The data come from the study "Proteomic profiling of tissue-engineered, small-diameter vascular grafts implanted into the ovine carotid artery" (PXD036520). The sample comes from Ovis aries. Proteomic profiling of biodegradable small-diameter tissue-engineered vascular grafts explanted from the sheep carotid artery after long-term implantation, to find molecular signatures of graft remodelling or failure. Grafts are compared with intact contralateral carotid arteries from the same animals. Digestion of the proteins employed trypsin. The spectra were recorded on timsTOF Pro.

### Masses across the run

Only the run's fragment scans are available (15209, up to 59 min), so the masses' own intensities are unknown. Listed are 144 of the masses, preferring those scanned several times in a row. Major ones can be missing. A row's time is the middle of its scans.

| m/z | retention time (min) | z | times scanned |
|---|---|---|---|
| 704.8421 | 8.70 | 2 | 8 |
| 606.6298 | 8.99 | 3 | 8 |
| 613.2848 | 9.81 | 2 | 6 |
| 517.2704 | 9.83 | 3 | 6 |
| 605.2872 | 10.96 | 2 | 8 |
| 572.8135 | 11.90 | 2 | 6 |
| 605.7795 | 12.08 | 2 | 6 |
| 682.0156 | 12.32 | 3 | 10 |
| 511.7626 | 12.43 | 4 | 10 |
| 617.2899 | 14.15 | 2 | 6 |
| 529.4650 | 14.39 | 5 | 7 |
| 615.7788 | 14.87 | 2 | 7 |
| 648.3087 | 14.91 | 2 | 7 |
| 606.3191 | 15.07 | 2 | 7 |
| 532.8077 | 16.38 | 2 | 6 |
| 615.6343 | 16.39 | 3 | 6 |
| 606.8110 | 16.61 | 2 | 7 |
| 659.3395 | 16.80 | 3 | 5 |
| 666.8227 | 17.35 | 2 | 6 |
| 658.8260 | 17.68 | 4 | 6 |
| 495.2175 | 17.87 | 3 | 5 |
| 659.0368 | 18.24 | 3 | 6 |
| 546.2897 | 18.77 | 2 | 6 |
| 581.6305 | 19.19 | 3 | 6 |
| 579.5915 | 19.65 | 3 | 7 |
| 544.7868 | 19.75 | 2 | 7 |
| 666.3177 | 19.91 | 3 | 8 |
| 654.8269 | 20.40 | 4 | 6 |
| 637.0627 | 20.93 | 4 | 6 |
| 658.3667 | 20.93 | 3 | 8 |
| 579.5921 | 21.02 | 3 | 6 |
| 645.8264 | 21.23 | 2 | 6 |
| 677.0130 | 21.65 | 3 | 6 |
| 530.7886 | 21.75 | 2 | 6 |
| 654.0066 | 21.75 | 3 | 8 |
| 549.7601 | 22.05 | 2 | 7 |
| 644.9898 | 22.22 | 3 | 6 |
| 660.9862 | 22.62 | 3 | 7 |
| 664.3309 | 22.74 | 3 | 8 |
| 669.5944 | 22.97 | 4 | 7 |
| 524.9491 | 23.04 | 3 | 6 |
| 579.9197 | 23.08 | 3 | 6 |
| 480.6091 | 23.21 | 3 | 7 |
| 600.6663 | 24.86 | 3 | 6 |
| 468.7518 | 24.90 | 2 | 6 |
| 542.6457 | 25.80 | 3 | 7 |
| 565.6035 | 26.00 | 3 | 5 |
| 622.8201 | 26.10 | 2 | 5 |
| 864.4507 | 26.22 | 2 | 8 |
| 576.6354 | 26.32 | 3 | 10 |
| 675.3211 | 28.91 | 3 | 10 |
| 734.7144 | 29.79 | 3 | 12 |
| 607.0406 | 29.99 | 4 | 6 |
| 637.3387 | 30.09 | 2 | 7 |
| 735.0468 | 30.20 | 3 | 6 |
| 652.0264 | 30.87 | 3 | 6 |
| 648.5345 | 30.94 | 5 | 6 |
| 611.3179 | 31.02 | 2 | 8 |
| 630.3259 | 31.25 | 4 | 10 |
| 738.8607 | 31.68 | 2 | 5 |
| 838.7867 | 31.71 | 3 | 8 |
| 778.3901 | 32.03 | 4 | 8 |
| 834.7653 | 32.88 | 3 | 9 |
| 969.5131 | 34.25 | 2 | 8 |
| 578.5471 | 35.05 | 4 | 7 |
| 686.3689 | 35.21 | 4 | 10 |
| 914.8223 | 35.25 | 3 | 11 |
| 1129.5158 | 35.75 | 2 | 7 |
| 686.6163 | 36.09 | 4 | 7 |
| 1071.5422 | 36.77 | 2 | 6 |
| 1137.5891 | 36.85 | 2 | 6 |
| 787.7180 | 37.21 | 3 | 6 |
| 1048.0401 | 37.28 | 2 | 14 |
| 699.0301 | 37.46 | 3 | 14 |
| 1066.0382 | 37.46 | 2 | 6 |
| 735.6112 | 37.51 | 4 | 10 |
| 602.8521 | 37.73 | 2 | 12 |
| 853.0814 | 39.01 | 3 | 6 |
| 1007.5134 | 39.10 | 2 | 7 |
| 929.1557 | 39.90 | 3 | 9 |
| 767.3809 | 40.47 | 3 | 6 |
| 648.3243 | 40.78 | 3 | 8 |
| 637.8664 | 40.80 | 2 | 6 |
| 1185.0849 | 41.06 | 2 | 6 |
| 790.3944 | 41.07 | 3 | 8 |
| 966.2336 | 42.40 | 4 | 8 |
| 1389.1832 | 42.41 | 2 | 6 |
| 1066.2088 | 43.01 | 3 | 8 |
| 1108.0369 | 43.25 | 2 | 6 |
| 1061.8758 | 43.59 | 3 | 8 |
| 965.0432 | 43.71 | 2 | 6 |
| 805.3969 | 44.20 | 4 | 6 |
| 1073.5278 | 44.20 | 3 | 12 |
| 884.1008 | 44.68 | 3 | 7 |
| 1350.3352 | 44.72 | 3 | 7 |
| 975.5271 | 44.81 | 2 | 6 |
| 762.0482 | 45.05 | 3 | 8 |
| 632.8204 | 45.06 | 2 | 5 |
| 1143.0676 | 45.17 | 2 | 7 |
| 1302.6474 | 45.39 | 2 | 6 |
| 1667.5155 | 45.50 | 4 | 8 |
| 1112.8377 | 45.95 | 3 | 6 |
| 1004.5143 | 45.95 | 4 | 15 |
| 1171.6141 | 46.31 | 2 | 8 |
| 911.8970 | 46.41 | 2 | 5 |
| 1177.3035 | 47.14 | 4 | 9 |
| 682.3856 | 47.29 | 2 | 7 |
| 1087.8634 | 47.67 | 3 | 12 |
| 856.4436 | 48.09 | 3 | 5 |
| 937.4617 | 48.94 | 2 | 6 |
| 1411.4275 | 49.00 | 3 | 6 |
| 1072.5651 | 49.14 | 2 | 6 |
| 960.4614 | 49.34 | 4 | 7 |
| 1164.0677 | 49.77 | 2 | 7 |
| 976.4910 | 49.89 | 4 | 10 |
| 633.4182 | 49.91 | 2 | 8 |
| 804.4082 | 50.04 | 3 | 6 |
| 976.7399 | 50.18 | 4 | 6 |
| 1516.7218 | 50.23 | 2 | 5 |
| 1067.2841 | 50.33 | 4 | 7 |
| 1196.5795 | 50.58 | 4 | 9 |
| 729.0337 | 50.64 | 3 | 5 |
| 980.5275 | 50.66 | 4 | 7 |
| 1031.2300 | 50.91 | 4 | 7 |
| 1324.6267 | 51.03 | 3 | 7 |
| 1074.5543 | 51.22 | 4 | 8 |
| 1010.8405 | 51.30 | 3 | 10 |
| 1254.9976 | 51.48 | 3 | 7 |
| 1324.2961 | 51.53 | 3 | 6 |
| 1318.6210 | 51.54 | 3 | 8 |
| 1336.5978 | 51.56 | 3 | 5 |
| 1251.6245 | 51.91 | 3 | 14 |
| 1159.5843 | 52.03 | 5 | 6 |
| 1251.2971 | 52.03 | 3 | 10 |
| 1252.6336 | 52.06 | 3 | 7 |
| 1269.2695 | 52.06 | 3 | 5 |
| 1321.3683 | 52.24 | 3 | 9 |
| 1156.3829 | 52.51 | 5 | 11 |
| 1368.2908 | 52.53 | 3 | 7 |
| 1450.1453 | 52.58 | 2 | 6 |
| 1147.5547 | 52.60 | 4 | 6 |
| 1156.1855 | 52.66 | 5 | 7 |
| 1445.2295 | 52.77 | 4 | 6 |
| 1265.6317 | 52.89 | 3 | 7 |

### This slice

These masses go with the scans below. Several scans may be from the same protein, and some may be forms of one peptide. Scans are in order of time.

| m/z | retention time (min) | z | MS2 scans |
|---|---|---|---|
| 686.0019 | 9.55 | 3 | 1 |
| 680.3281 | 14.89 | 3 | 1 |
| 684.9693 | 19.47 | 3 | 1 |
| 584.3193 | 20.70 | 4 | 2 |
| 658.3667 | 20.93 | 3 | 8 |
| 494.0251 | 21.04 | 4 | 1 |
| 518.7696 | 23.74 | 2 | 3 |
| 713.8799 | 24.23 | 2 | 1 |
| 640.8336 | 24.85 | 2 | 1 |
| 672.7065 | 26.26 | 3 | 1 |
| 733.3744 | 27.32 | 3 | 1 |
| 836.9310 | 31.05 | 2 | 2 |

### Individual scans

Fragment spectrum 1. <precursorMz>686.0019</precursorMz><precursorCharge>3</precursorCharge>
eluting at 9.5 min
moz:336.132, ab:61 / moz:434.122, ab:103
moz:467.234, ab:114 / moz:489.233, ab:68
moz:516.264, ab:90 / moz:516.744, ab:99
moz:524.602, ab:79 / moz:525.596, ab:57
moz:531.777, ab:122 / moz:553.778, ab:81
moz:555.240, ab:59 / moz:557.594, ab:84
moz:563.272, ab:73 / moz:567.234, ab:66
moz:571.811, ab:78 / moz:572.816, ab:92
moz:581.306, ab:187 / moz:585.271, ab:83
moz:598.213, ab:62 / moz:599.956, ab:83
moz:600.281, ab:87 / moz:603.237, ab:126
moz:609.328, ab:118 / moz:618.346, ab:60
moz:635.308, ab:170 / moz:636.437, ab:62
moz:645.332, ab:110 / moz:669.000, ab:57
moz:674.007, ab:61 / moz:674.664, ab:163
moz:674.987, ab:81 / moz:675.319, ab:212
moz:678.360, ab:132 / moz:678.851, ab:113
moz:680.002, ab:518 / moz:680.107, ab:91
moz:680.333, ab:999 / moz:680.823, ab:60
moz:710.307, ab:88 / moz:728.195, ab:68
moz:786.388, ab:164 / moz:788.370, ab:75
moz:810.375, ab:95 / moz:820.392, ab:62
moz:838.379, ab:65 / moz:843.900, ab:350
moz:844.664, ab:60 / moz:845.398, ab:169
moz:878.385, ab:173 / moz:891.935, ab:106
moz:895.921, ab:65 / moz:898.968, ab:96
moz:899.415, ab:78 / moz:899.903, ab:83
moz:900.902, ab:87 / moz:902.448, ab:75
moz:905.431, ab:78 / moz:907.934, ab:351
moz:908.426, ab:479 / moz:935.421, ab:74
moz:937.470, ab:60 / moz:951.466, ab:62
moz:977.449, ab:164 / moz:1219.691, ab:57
Fragment ions: {"b4-H2O": 467.234, "y9²⁺": 489.233, "b9-NH3²⁺": 531.777, "b5-NH3": 555.240, "b10-NH3²⁺": 581.306, "y6": 635.308, "b11-H2O²⁺": 645.332, "y12²⁺": 678.360, "parent-H2O³⁺": 680.002, "parent-NH3³⁺": 680.333, "y14²⁺": 786.388, "b14-H2O²⁺": 810.375, "b7": 838.379, "y15²⁺": 843.900, "y8": 878.385, "y16-NH3²⁺": 899.415, "y16²⁺": 907.934, "b8": 951.466, "y9": 977.449}
First choice: QIQDSEHIKVENSEQGSK [0.99]
From: Myosin light chain kinase, smooth muscle (JEQ12_001429, A0A836AQA7)

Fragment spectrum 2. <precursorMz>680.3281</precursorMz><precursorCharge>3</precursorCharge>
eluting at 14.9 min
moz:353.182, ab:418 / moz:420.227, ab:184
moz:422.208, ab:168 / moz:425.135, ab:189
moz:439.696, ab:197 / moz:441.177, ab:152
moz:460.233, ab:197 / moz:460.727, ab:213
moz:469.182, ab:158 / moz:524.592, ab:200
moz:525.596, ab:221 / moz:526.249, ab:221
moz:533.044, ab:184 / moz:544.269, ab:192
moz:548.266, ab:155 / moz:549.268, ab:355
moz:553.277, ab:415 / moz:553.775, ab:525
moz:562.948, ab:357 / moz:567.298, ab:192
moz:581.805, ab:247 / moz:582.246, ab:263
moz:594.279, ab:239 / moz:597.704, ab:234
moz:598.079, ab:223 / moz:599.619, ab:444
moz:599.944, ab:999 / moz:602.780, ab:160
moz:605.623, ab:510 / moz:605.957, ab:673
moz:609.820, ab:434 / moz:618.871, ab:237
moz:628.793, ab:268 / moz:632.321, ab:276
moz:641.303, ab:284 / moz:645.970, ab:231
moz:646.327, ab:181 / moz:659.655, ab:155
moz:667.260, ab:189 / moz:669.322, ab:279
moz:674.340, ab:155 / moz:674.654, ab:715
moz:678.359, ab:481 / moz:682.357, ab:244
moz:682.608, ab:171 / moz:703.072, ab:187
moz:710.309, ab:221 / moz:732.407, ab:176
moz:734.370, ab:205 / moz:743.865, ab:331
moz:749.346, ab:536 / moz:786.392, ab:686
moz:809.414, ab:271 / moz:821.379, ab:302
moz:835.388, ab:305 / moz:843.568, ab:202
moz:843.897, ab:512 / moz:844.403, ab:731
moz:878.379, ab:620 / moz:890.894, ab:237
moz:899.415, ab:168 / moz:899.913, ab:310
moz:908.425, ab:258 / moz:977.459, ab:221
Relative to scan 1, this peptide measures about 17.02 Da lighter. The peaks in common include that scan's y8, y9, y12²⁺, y14²⁺ and y15²⁺.
Fragment ions: {"b3": 353.182, "y8²⁺": 439.696, "y10-H2O²⁺": 544.269, "y5": 548.266, "y10²⁺": 553.277, "y10²⁺+i": 553.775, "y16³⁺": 605.623, "y16³⁺+i": 605.957, "y11²⁺": 609.820, "b6-NH3": 667.260, "parent-NH3³⁺": 674.654, "y12²⁺": 678.359, "y13-NH3²⁺": 734.370, "y7": 749.346, "y14²⁺": 786.392, "y15-NH3²⁺": 835.388, "y15²⁺": 843.897, "y15²⁺+i": 844.403, "y8": 878.379, "y16-NH3²⁺": 899.415, "y16-NH3²⁺+i": 899.913, "y9": 977.459}
First choice: [Gln->pyro-Glu]-QIQDSEHIKVENSEQGSK [0.99]
From: Myosin light chain kinase, smooth muscle (JEQ12_001429, A0A836AQA7)

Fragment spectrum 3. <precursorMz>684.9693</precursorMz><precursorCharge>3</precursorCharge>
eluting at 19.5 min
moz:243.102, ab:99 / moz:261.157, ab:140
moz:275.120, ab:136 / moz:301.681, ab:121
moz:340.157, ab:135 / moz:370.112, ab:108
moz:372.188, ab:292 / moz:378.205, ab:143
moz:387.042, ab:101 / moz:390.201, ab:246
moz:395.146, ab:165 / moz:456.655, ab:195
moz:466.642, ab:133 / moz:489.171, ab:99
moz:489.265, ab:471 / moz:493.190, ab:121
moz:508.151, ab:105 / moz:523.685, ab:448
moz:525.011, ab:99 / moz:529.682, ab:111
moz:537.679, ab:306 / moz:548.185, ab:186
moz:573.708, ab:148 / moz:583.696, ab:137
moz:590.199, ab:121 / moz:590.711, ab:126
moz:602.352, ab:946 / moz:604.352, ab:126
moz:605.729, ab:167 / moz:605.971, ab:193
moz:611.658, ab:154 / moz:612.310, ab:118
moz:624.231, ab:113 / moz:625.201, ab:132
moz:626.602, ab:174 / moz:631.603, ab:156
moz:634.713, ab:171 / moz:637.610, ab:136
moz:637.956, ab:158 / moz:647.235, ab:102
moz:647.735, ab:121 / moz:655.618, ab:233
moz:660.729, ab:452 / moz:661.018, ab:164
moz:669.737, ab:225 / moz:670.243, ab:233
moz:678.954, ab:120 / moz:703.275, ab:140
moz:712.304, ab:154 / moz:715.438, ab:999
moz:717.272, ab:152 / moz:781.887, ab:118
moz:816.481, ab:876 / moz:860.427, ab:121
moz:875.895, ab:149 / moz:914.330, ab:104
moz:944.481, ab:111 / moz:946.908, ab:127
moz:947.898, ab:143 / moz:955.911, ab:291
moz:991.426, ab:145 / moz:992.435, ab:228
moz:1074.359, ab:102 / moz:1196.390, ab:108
Fragment ions: {"y2": 261.157, "a3": 275.120, "y5²⁺": 301.681, "y3-H2O": 372.188, "int(YTL)": 378.205, "y3": 390.201, "y4": 489.265, "b9²⁺": 537.679, "y5": 602.352, "y15³⁺": 637.610, "b11-H2O²⁺": 660.729, "b11²⁺": 669.737, "b11²⁺+i": 670.243, "parent-H2O³⁺": 678.954, "y6": 715.438, "b12-H2O²⁺": 717.272, "y7": 816.481, "y14²⁺": 875.895, "b8": 914.330, "y15-H2O²⁺": 946.908, "y15²⁺": 955.911, "y16²⁺": 991.426, "b9": 1074.359}
First choice: AAC[Carbamidomethyl]QEHC[Carbamidomethyl]GC[Carbamidomethyl]YTLLVENK [0.99]
From: Myosin light chain kinase, smooth muscle (JEQ12_001429, A0A836AQA7)

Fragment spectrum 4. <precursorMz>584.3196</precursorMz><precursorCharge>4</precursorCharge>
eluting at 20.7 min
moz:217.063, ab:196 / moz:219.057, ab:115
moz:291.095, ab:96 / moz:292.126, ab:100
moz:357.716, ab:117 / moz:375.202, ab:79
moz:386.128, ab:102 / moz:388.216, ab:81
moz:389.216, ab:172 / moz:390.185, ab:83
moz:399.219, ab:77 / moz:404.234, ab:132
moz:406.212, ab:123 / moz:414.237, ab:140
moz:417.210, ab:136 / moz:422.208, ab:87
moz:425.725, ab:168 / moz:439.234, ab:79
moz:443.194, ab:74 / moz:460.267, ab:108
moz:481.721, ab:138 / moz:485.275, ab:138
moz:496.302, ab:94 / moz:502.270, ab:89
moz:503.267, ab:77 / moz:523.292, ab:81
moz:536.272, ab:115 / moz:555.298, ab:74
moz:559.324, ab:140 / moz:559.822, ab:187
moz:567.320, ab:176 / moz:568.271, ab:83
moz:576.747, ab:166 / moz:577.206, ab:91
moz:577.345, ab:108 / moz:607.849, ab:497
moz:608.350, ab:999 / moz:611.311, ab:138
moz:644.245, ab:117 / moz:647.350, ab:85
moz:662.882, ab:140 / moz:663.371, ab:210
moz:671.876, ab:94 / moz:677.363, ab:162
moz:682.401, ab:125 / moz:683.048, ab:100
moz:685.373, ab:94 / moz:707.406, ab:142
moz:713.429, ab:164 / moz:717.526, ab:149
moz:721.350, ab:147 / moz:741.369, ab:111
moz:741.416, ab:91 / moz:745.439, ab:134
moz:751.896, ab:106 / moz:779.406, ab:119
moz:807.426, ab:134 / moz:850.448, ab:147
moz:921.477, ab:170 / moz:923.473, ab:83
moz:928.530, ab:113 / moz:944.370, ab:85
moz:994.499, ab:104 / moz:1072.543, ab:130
Fragment ions: {"y4": 389.216, "y11²⁺": 559.324, "y11²⁺+i": 559.822, "y12²⁺": 607.849, "y13-H2O²⁺": 662.882, "y13-NH3²⁺": 663.371, "y13²⁺": 671.876, "y14²⁺": 707.406, "y7": 713.429, "b9": 807.426, "b10": 921.477}
First choice: AAEGPKPVGNAQPSGFLKPVGNAK [0.90]
From: Myosin light chain kinase, smooth muscle (JEQ12_001429, A0A836AQA7)

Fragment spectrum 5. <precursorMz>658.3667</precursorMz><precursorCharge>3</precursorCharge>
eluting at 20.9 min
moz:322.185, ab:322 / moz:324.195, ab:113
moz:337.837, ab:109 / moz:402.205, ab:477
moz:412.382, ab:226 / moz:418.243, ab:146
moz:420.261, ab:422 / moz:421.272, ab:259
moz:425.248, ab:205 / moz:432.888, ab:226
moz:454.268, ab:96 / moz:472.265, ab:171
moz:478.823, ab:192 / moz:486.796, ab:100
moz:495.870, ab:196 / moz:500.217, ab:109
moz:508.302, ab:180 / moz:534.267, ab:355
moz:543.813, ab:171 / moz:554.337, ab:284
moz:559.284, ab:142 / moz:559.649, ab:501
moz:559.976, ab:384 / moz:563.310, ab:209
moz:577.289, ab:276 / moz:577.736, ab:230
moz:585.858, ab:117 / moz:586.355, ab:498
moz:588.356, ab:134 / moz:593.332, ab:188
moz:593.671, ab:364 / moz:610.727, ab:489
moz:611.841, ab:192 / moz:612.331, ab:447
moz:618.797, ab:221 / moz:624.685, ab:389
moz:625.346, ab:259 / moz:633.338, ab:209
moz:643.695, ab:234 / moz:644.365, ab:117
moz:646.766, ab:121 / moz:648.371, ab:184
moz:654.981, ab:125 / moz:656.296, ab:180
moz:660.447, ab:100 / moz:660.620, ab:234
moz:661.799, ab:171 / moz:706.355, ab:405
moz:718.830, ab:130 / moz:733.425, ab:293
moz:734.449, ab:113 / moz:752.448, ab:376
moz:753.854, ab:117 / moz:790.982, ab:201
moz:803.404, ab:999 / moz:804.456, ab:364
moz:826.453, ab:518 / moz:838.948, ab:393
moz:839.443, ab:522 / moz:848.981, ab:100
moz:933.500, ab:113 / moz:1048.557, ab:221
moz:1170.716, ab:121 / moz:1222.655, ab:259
Fragment ions: {"y2": 322.185, "y7²⁺": 402.205, "int(PPPK)": 420.261, "int(VPEK)": 454.268, "y4": 534.267, "y10²⁺": 563.310, "b11²⁺": 585.858, "y11²⁺": 611.841, "y17³⁺": 624.685, "int(PEKVPP)": 648.371, "y6": 706.355, "b7-H2O": 733.425, "y7": 803.404, "b16²⁺": 826.453, "y11": 1222.655}
First choice: TPVPEKVPPPKPATPDFR [0.90]
From: Myosin light chain kinase, smooth muscle (JEQ12_001429, A0A836AQA7)

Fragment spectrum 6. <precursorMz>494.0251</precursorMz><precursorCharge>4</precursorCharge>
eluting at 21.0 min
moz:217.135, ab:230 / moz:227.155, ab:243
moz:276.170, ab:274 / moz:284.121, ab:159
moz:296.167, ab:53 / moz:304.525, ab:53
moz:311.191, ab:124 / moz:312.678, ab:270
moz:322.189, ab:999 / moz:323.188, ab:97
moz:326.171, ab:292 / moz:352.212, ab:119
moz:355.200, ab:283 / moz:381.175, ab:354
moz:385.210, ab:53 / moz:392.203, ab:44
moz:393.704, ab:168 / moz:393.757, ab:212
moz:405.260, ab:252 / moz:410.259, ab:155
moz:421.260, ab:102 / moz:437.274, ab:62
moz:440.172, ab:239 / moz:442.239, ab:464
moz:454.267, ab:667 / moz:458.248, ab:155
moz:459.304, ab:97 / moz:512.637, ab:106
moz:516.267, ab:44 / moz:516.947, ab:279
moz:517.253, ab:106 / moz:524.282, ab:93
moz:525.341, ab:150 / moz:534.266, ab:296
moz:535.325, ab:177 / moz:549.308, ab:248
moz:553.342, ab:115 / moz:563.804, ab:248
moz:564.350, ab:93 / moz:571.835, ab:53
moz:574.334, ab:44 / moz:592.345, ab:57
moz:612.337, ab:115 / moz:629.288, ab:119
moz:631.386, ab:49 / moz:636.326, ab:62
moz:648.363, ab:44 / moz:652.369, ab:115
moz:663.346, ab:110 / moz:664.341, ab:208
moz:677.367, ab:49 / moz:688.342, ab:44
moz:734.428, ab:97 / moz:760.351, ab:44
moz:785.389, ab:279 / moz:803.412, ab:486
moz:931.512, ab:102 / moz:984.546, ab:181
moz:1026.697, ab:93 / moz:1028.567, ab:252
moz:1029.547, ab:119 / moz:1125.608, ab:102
The same neutral mass as scan 5, at another charge and at about the same time. The peaks in common include that scan's y2, y4 and y7.
Fragment ions: {"y2": 322.189, "int(PEK)": 355.200, "int(VPEK)": 454.267, "y4-H2O": 516.267, "y4-NH3": 517.253, "b5": 524.282, "y4": 534.266, "y16³⁺": 592.345, "b6": 652.369, "y6-H2O": 688.342, "b7-NH3": 734.428, "y7-H2O": 785.389, "y7": 803.412, "y8": 931.512, "y9": 1028.567, "y10": 1125.608}
First choice: TPVPEKVPPPKPATPDFR [0.99]
From: Myosin light chain kinase, smooth muscle (JEQ12_001429, A0A836AQA7)

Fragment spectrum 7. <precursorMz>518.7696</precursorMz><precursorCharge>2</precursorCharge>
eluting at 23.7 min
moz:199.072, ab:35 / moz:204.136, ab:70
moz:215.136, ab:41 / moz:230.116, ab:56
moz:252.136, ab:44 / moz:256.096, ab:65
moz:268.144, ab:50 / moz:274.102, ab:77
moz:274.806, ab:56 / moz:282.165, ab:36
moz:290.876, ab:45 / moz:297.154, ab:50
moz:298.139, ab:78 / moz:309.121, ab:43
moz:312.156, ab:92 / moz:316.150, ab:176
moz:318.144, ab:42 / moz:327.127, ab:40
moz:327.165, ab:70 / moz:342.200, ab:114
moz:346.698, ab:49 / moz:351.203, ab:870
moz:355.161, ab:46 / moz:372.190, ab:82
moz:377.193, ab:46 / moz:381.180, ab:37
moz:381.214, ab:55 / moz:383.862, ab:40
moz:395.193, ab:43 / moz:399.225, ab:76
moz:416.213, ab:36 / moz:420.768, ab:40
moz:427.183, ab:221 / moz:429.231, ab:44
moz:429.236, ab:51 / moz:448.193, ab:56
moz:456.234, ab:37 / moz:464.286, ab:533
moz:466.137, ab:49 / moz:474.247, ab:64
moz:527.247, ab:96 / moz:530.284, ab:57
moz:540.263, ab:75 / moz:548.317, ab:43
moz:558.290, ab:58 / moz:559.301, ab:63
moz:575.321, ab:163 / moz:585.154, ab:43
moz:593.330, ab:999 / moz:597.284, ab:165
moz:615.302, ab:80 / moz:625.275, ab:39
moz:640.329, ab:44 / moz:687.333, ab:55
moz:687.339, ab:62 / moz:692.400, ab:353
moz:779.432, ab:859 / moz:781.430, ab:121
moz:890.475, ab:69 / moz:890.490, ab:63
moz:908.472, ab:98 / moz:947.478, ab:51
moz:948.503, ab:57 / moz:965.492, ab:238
Fragment ions: {"y2": 204.136, "a3": 230.116, "int(GES)": 274.102, "int(ESV-H2O)": 298.139, "int(ESV)": 316.150, "b4-H2O": 327.127, "int(VEL)": 342.200, "y6²⁺": 346.698, "y3": 351.203, "y7-H2O²⁺": 381.214, "int(SVEL)": 429.236, "y4": 464.286, "y9-H2O²⁺": 474.247, "y5-H2O": 575.321, "y5": 593.330, "y6": 692.400, "y7": 779.432, "y8-H2O": 890.475, "y8": 908.472, "y9-H2O": 947.478, "y9": 965.492}
First choice: AGESVELFGK [0.99]
From: Myosin light chain kinase, smooth muscle (JEQ12_001429, A0A836AQA7)

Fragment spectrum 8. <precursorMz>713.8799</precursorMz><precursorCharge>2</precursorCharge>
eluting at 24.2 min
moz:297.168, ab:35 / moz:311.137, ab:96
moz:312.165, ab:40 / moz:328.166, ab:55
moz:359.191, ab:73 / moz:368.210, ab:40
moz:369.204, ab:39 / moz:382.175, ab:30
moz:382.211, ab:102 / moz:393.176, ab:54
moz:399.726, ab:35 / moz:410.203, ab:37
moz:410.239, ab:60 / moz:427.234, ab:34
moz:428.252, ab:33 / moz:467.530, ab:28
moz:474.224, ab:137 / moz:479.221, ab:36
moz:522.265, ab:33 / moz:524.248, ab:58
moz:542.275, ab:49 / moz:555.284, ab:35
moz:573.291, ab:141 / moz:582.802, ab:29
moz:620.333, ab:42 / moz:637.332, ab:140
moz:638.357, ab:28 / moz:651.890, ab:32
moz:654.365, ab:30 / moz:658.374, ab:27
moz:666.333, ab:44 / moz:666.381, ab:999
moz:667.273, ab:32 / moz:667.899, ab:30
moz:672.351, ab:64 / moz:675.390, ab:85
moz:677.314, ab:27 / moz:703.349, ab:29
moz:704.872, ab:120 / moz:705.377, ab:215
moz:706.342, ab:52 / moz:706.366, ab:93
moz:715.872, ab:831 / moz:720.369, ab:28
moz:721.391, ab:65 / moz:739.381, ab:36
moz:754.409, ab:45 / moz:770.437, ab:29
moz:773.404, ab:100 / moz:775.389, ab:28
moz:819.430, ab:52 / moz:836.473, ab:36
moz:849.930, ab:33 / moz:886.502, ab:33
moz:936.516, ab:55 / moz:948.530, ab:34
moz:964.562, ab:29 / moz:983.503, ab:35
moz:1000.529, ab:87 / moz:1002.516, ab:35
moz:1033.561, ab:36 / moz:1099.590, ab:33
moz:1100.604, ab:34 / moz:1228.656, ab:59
Fragment ions: {"b3-NH3": 311.137, "b3": 328.166, "y3": 359.191, "b4-NH3": 410.203, "b4": 427.234, "int(VNLT)": 428.252, "y4": 474.224, "b5-NH3": 524.248, "y5-H2O": 555.284, "y5": 573.291, "b6-NH3": 637.332, "b12-H2O²⁺": 638.357, "b6": 654.365, "y6": 672.351, "parent-H2O²⁺": 704.872, "parent-NH3²⁺": 705.377, "y7": 773.404, "b8-H2O": 836.473, "y8": 886.502, "b9-NH3": 936.516, "y9-NH3": 983.503, "y9": 1000.529, "y10": 1099.590}
First choice: QAQVNLTVVDKPD [0.99]
From: Myosin light chain kinase, smooth muscle (JEQ12_001429, A0A836AQA7)

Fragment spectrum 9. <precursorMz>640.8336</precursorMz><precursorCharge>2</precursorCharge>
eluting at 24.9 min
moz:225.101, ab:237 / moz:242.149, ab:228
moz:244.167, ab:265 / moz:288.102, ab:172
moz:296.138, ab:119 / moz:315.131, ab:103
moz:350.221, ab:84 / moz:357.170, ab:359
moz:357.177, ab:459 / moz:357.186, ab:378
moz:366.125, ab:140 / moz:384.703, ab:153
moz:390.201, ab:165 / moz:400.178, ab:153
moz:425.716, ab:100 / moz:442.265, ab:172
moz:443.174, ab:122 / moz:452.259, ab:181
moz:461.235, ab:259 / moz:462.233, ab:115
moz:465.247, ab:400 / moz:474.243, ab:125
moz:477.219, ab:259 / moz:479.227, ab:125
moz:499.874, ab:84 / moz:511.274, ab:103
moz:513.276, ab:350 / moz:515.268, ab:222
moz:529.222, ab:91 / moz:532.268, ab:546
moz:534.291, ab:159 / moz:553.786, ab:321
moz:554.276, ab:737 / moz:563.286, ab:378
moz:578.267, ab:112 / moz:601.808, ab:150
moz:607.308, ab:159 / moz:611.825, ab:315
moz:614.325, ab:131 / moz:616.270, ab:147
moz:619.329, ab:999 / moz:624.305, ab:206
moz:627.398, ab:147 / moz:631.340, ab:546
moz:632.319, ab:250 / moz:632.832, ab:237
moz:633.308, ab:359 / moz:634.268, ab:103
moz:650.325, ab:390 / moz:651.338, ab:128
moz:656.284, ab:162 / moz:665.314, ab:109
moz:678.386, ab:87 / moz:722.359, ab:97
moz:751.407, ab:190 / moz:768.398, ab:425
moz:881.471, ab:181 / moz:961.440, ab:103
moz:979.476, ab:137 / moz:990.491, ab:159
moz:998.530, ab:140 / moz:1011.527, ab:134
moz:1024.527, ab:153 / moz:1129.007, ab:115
Fragment ions: {"int(EGQ)": 315.131, "int(LHV)": 350.221, "int(QDL)": 357.177, "y7²⁺": 384.703, "b3": 400.178, "y4": 461.235, "int(DLHV)": 465.247, "y5": 532.268, "y10-H2O²⁺": 553.786, "y10-NH3²⁺": 554.276, "y6": 631.340, "parent-NH3²⁺": 632.319, "b5": 650.325, "y7": 768.398, "y9-NH3": 979.476}
First choice: [Carbamyl]-LQDLHVAEGQK [0.75]
From: Myosin light chain kinase, smooth muscle (JEQ12_001429, A0A836AQA7), if the peptide is right

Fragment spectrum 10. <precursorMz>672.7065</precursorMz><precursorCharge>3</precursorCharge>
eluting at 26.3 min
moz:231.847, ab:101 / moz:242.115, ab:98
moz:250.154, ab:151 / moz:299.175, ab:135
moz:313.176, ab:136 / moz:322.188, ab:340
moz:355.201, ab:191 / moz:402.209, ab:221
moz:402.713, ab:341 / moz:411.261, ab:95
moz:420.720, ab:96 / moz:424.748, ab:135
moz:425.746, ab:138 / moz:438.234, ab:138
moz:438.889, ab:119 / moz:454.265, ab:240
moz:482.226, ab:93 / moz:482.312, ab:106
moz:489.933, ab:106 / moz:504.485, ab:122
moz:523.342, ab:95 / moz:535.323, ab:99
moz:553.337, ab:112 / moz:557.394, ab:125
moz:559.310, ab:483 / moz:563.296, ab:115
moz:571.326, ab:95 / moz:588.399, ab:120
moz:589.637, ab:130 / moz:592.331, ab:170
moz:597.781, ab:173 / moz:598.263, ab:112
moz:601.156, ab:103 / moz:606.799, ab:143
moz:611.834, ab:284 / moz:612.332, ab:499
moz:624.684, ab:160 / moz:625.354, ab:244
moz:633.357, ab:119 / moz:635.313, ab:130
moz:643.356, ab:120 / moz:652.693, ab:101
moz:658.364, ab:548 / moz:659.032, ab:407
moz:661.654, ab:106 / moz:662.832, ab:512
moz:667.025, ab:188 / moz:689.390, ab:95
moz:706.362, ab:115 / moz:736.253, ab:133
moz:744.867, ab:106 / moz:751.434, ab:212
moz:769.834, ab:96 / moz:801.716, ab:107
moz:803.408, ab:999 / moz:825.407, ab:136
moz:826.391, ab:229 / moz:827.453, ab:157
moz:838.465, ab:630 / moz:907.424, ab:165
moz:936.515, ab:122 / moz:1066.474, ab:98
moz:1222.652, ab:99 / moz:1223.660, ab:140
Relative to scan 5, the neutral mass is about 43.02 Da heavier. Recurring here: scan 5's y2, y6, y7, y7²⁺, y10²⁺, y11, y11²⁺ and y17³⁺.
Fragment ions: {"b2": 242.115, "y2": 322.188, "int(PEK)": 355.201, "y7²⁺": 402.209, "b4": 438.234, "int(VPEK)": 454.265, "int(PATPD)": 482.226, "y15³⁺": 559.310, "y10²⁺": 563.296, "y16³⁺": 592.331, "y11²⁺": 611.834, "y17³⁺": 624.684, "y5": 635.313, "parent-NH3³⁺": 667.025, "y6": 706.362, "y7": 803.408, "y15²⁺": 838.465, "y17²⁺": 936.515, "y11": 1222.652, "y11+i": 1223.660}
First choice: [Carbamyl]-TPVPEKVPPPKPATPDFR [0.85]
From: Myosin light chain kinase, smooth muscle (JEQ12_001429, A0A836AQA7)

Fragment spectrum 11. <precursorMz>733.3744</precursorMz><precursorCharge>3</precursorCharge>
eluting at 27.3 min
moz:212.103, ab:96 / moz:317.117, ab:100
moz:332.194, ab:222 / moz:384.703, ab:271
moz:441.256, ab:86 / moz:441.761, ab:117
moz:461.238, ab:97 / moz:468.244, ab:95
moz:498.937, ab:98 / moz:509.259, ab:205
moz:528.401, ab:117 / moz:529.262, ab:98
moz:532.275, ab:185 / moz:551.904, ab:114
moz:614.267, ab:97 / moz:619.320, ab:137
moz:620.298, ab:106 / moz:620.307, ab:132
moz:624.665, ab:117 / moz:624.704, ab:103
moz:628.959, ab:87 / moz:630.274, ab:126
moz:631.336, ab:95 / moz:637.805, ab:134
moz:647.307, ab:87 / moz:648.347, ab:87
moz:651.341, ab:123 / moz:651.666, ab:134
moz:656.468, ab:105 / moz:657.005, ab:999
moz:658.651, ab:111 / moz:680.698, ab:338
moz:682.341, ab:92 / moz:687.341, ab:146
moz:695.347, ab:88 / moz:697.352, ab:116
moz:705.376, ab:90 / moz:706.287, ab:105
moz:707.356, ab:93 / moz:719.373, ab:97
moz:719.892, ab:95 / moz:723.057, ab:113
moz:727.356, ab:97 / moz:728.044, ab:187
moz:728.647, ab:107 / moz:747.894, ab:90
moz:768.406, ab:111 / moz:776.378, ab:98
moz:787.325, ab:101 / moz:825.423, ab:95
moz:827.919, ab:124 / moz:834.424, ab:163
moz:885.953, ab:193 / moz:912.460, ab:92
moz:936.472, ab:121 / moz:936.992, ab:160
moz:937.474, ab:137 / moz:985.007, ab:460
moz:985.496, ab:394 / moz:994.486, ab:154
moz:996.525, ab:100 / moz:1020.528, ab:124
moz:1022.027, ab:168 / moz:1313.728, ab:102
Fragment ions: {"b3-H2O": 212.103, "y3": 332.194, "y7²⁺": 384.703, "y4": 461.238, "b10-NH3²⁺": 529.262, "y5": 532.275, "y11²⁺": 619.320, "y6": 631.336, "y17³⁺": 657.005, "b13-NH3²⁺": 707.356, "y13²⁺": 747.894, "y7": 768.406, "b15-NH3²⁺": 825.423, "y15²⁺": 885.953, "y16²⁺": 936.472, "y17²⁺": 985.007, "y9": 996.525, "y18²⁺": 1020.528}
First choice: GTAPTFEEKLQDLHVAEGQK [0.99]
From: Myosin light chain kinase, smooth muscle (JEQ12_001429, A0A836AQA7)

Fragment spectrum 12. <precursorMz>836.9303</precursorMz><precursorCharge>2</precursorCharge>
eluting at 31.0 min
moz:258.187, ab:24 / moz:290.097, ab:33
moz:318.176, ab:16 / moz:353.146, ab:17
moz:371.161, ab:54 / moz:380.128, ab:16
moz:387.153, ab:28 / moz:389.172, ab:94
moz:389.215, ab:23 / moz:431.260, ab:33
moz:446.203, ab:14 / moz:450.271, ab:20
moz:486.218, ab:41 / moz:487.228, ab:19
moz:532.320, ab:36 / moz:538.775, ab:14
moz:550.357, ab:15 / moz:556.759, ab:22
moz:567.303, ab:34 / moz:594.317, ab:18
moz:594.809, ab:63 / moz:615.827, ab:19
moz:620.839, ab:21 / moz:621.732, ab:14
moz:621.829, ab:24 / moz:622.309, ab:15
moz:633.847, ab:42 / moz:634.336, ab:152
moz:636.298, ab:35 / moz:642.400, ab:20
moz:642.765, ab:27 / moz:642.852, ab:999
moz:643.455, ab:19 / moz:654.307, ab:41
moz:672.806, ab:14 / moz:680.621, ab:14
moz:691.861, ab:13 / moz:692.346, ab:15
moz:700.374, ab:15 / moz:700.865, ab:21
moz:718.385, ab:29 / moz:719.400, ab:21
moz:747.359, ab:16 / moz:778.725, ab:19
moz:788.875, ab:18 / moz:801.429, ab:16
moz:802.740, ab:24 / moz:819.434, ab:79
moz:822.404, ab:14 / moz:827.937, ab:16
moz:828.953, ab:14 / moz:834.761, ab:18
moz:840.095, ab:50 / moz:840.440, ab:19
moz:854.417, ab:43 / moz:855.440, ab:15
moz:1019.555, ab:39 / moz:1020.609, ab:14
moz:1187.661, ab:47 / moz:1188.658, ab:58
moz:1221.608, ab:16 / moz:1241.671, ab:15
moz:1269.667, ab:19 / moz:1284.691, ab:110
Fragment ions: {"int(SSD)": 290.097, "y3": 318.176, "b4-H2O": 371.161, "int(SSDP)": 387.153, "b4": 389.172, "y4": 431.260, "b5": 486.218, "y11²⁺": 594.317, "y12-H2O²⁺": 633.847, "y12-NH3²⁺": 634.336, "b7-H2O": 636.298, "y12²⁺": 642.852, "b7": 654.307, "y13-NH3²⁺": 691.861, "y13²⁺": 700.374, "y6": 718.385, "y7-H2O": 801.429, "y7": 819.434, "parent-H2O²⁺": 827.937, "b9": 854.417, "y9": 1019.555, "y12": 1284.691}
First choice: VSSDPPATVTWTLNGK [0.99]
From: Myosin light chain kinase, smooth muscle (JEQ12_001429, A0A836AQA7)

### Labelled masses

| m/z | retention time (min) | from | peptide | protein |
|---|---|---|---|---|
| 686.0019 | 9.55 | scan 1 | QIQDSEHIKVENSEQGSK | Myosin light chain kinase, smooth muscle (A0A836AQA7) |
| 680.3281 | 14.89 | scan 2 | [Gln->pyro-Glu]-QIQDSEHIKVENSEQGSK | Myosin light chain kinase, smooth muscle (A0A836AQA7) |
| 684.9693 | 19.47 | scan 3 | AAC[Carbamidomethyl]QEHC[Carbamidomethyl]GC[Carbamidomethyl]YTLLVENK | Myosin light chain kinase, smooth muscle (A0A836AQA7) |
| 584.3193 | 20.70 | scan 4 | AAEGPKPVGNAQPSGFLKPVGNAK | Myosin light chain kinase, smooth muscle (A0A836AQA7) |
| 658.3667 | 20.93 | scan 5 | TPVPEKVPPPKPATPDFR | Myosin light chain kinase, smooth muscle (A0A836AQA7) |
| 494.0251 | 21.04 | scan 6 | TPVPEKVPPPKPATPDFR | Myosin light chain kinase, smooth muscle (A0A836AQA7) |
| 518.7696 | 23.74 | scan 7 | AGESVELFGK | Myosin light chain kinase, smooth muscle (A0A836AQA7) |
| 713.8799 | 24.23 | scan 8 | QAQVNLTVVDKPD | Myosin light chain kinase, smooth muscle (A0A836AQA7) |
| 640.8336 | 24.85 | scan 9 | [Carbamyl]-LQDLHVAEGQK (uncertain) | Myosin light chain kinase, smooth muscle (A0A836AQA7), if the peptide is right |
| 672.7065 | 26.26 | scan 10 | [Carbamyl]-TPVPEKVPPPKPATPDFR | Myosin light chain kinase, smooth muscle (A0A836AQA7) |
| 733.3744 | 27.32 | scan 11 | GTAPTFEEKLQDLHVAEGQK | Myosin light chain kinase, smooth muscle (A0A836AQA7) |
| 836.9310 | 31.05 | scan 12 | VSSDPPATVTWTLNGK | Myosin light chain kinase, smooth muscle (A0A836AQA7) |

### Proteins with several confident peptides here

- Scans 1, 2, 3, 4, 5, 6, 7, 8, 10, 11 and 12: 8 peptides of Myosin light chain kinase, smooth muscle (JEQ12_001429, A0A836AQA7). These scans cover residues 1040-1057, 1082-1105, 1338-1357, 1364-1379, 1496-1505, 1522-1539, 1544-1560 and 1565-1577 of its 2162 residues. Scan 9 may belong here too.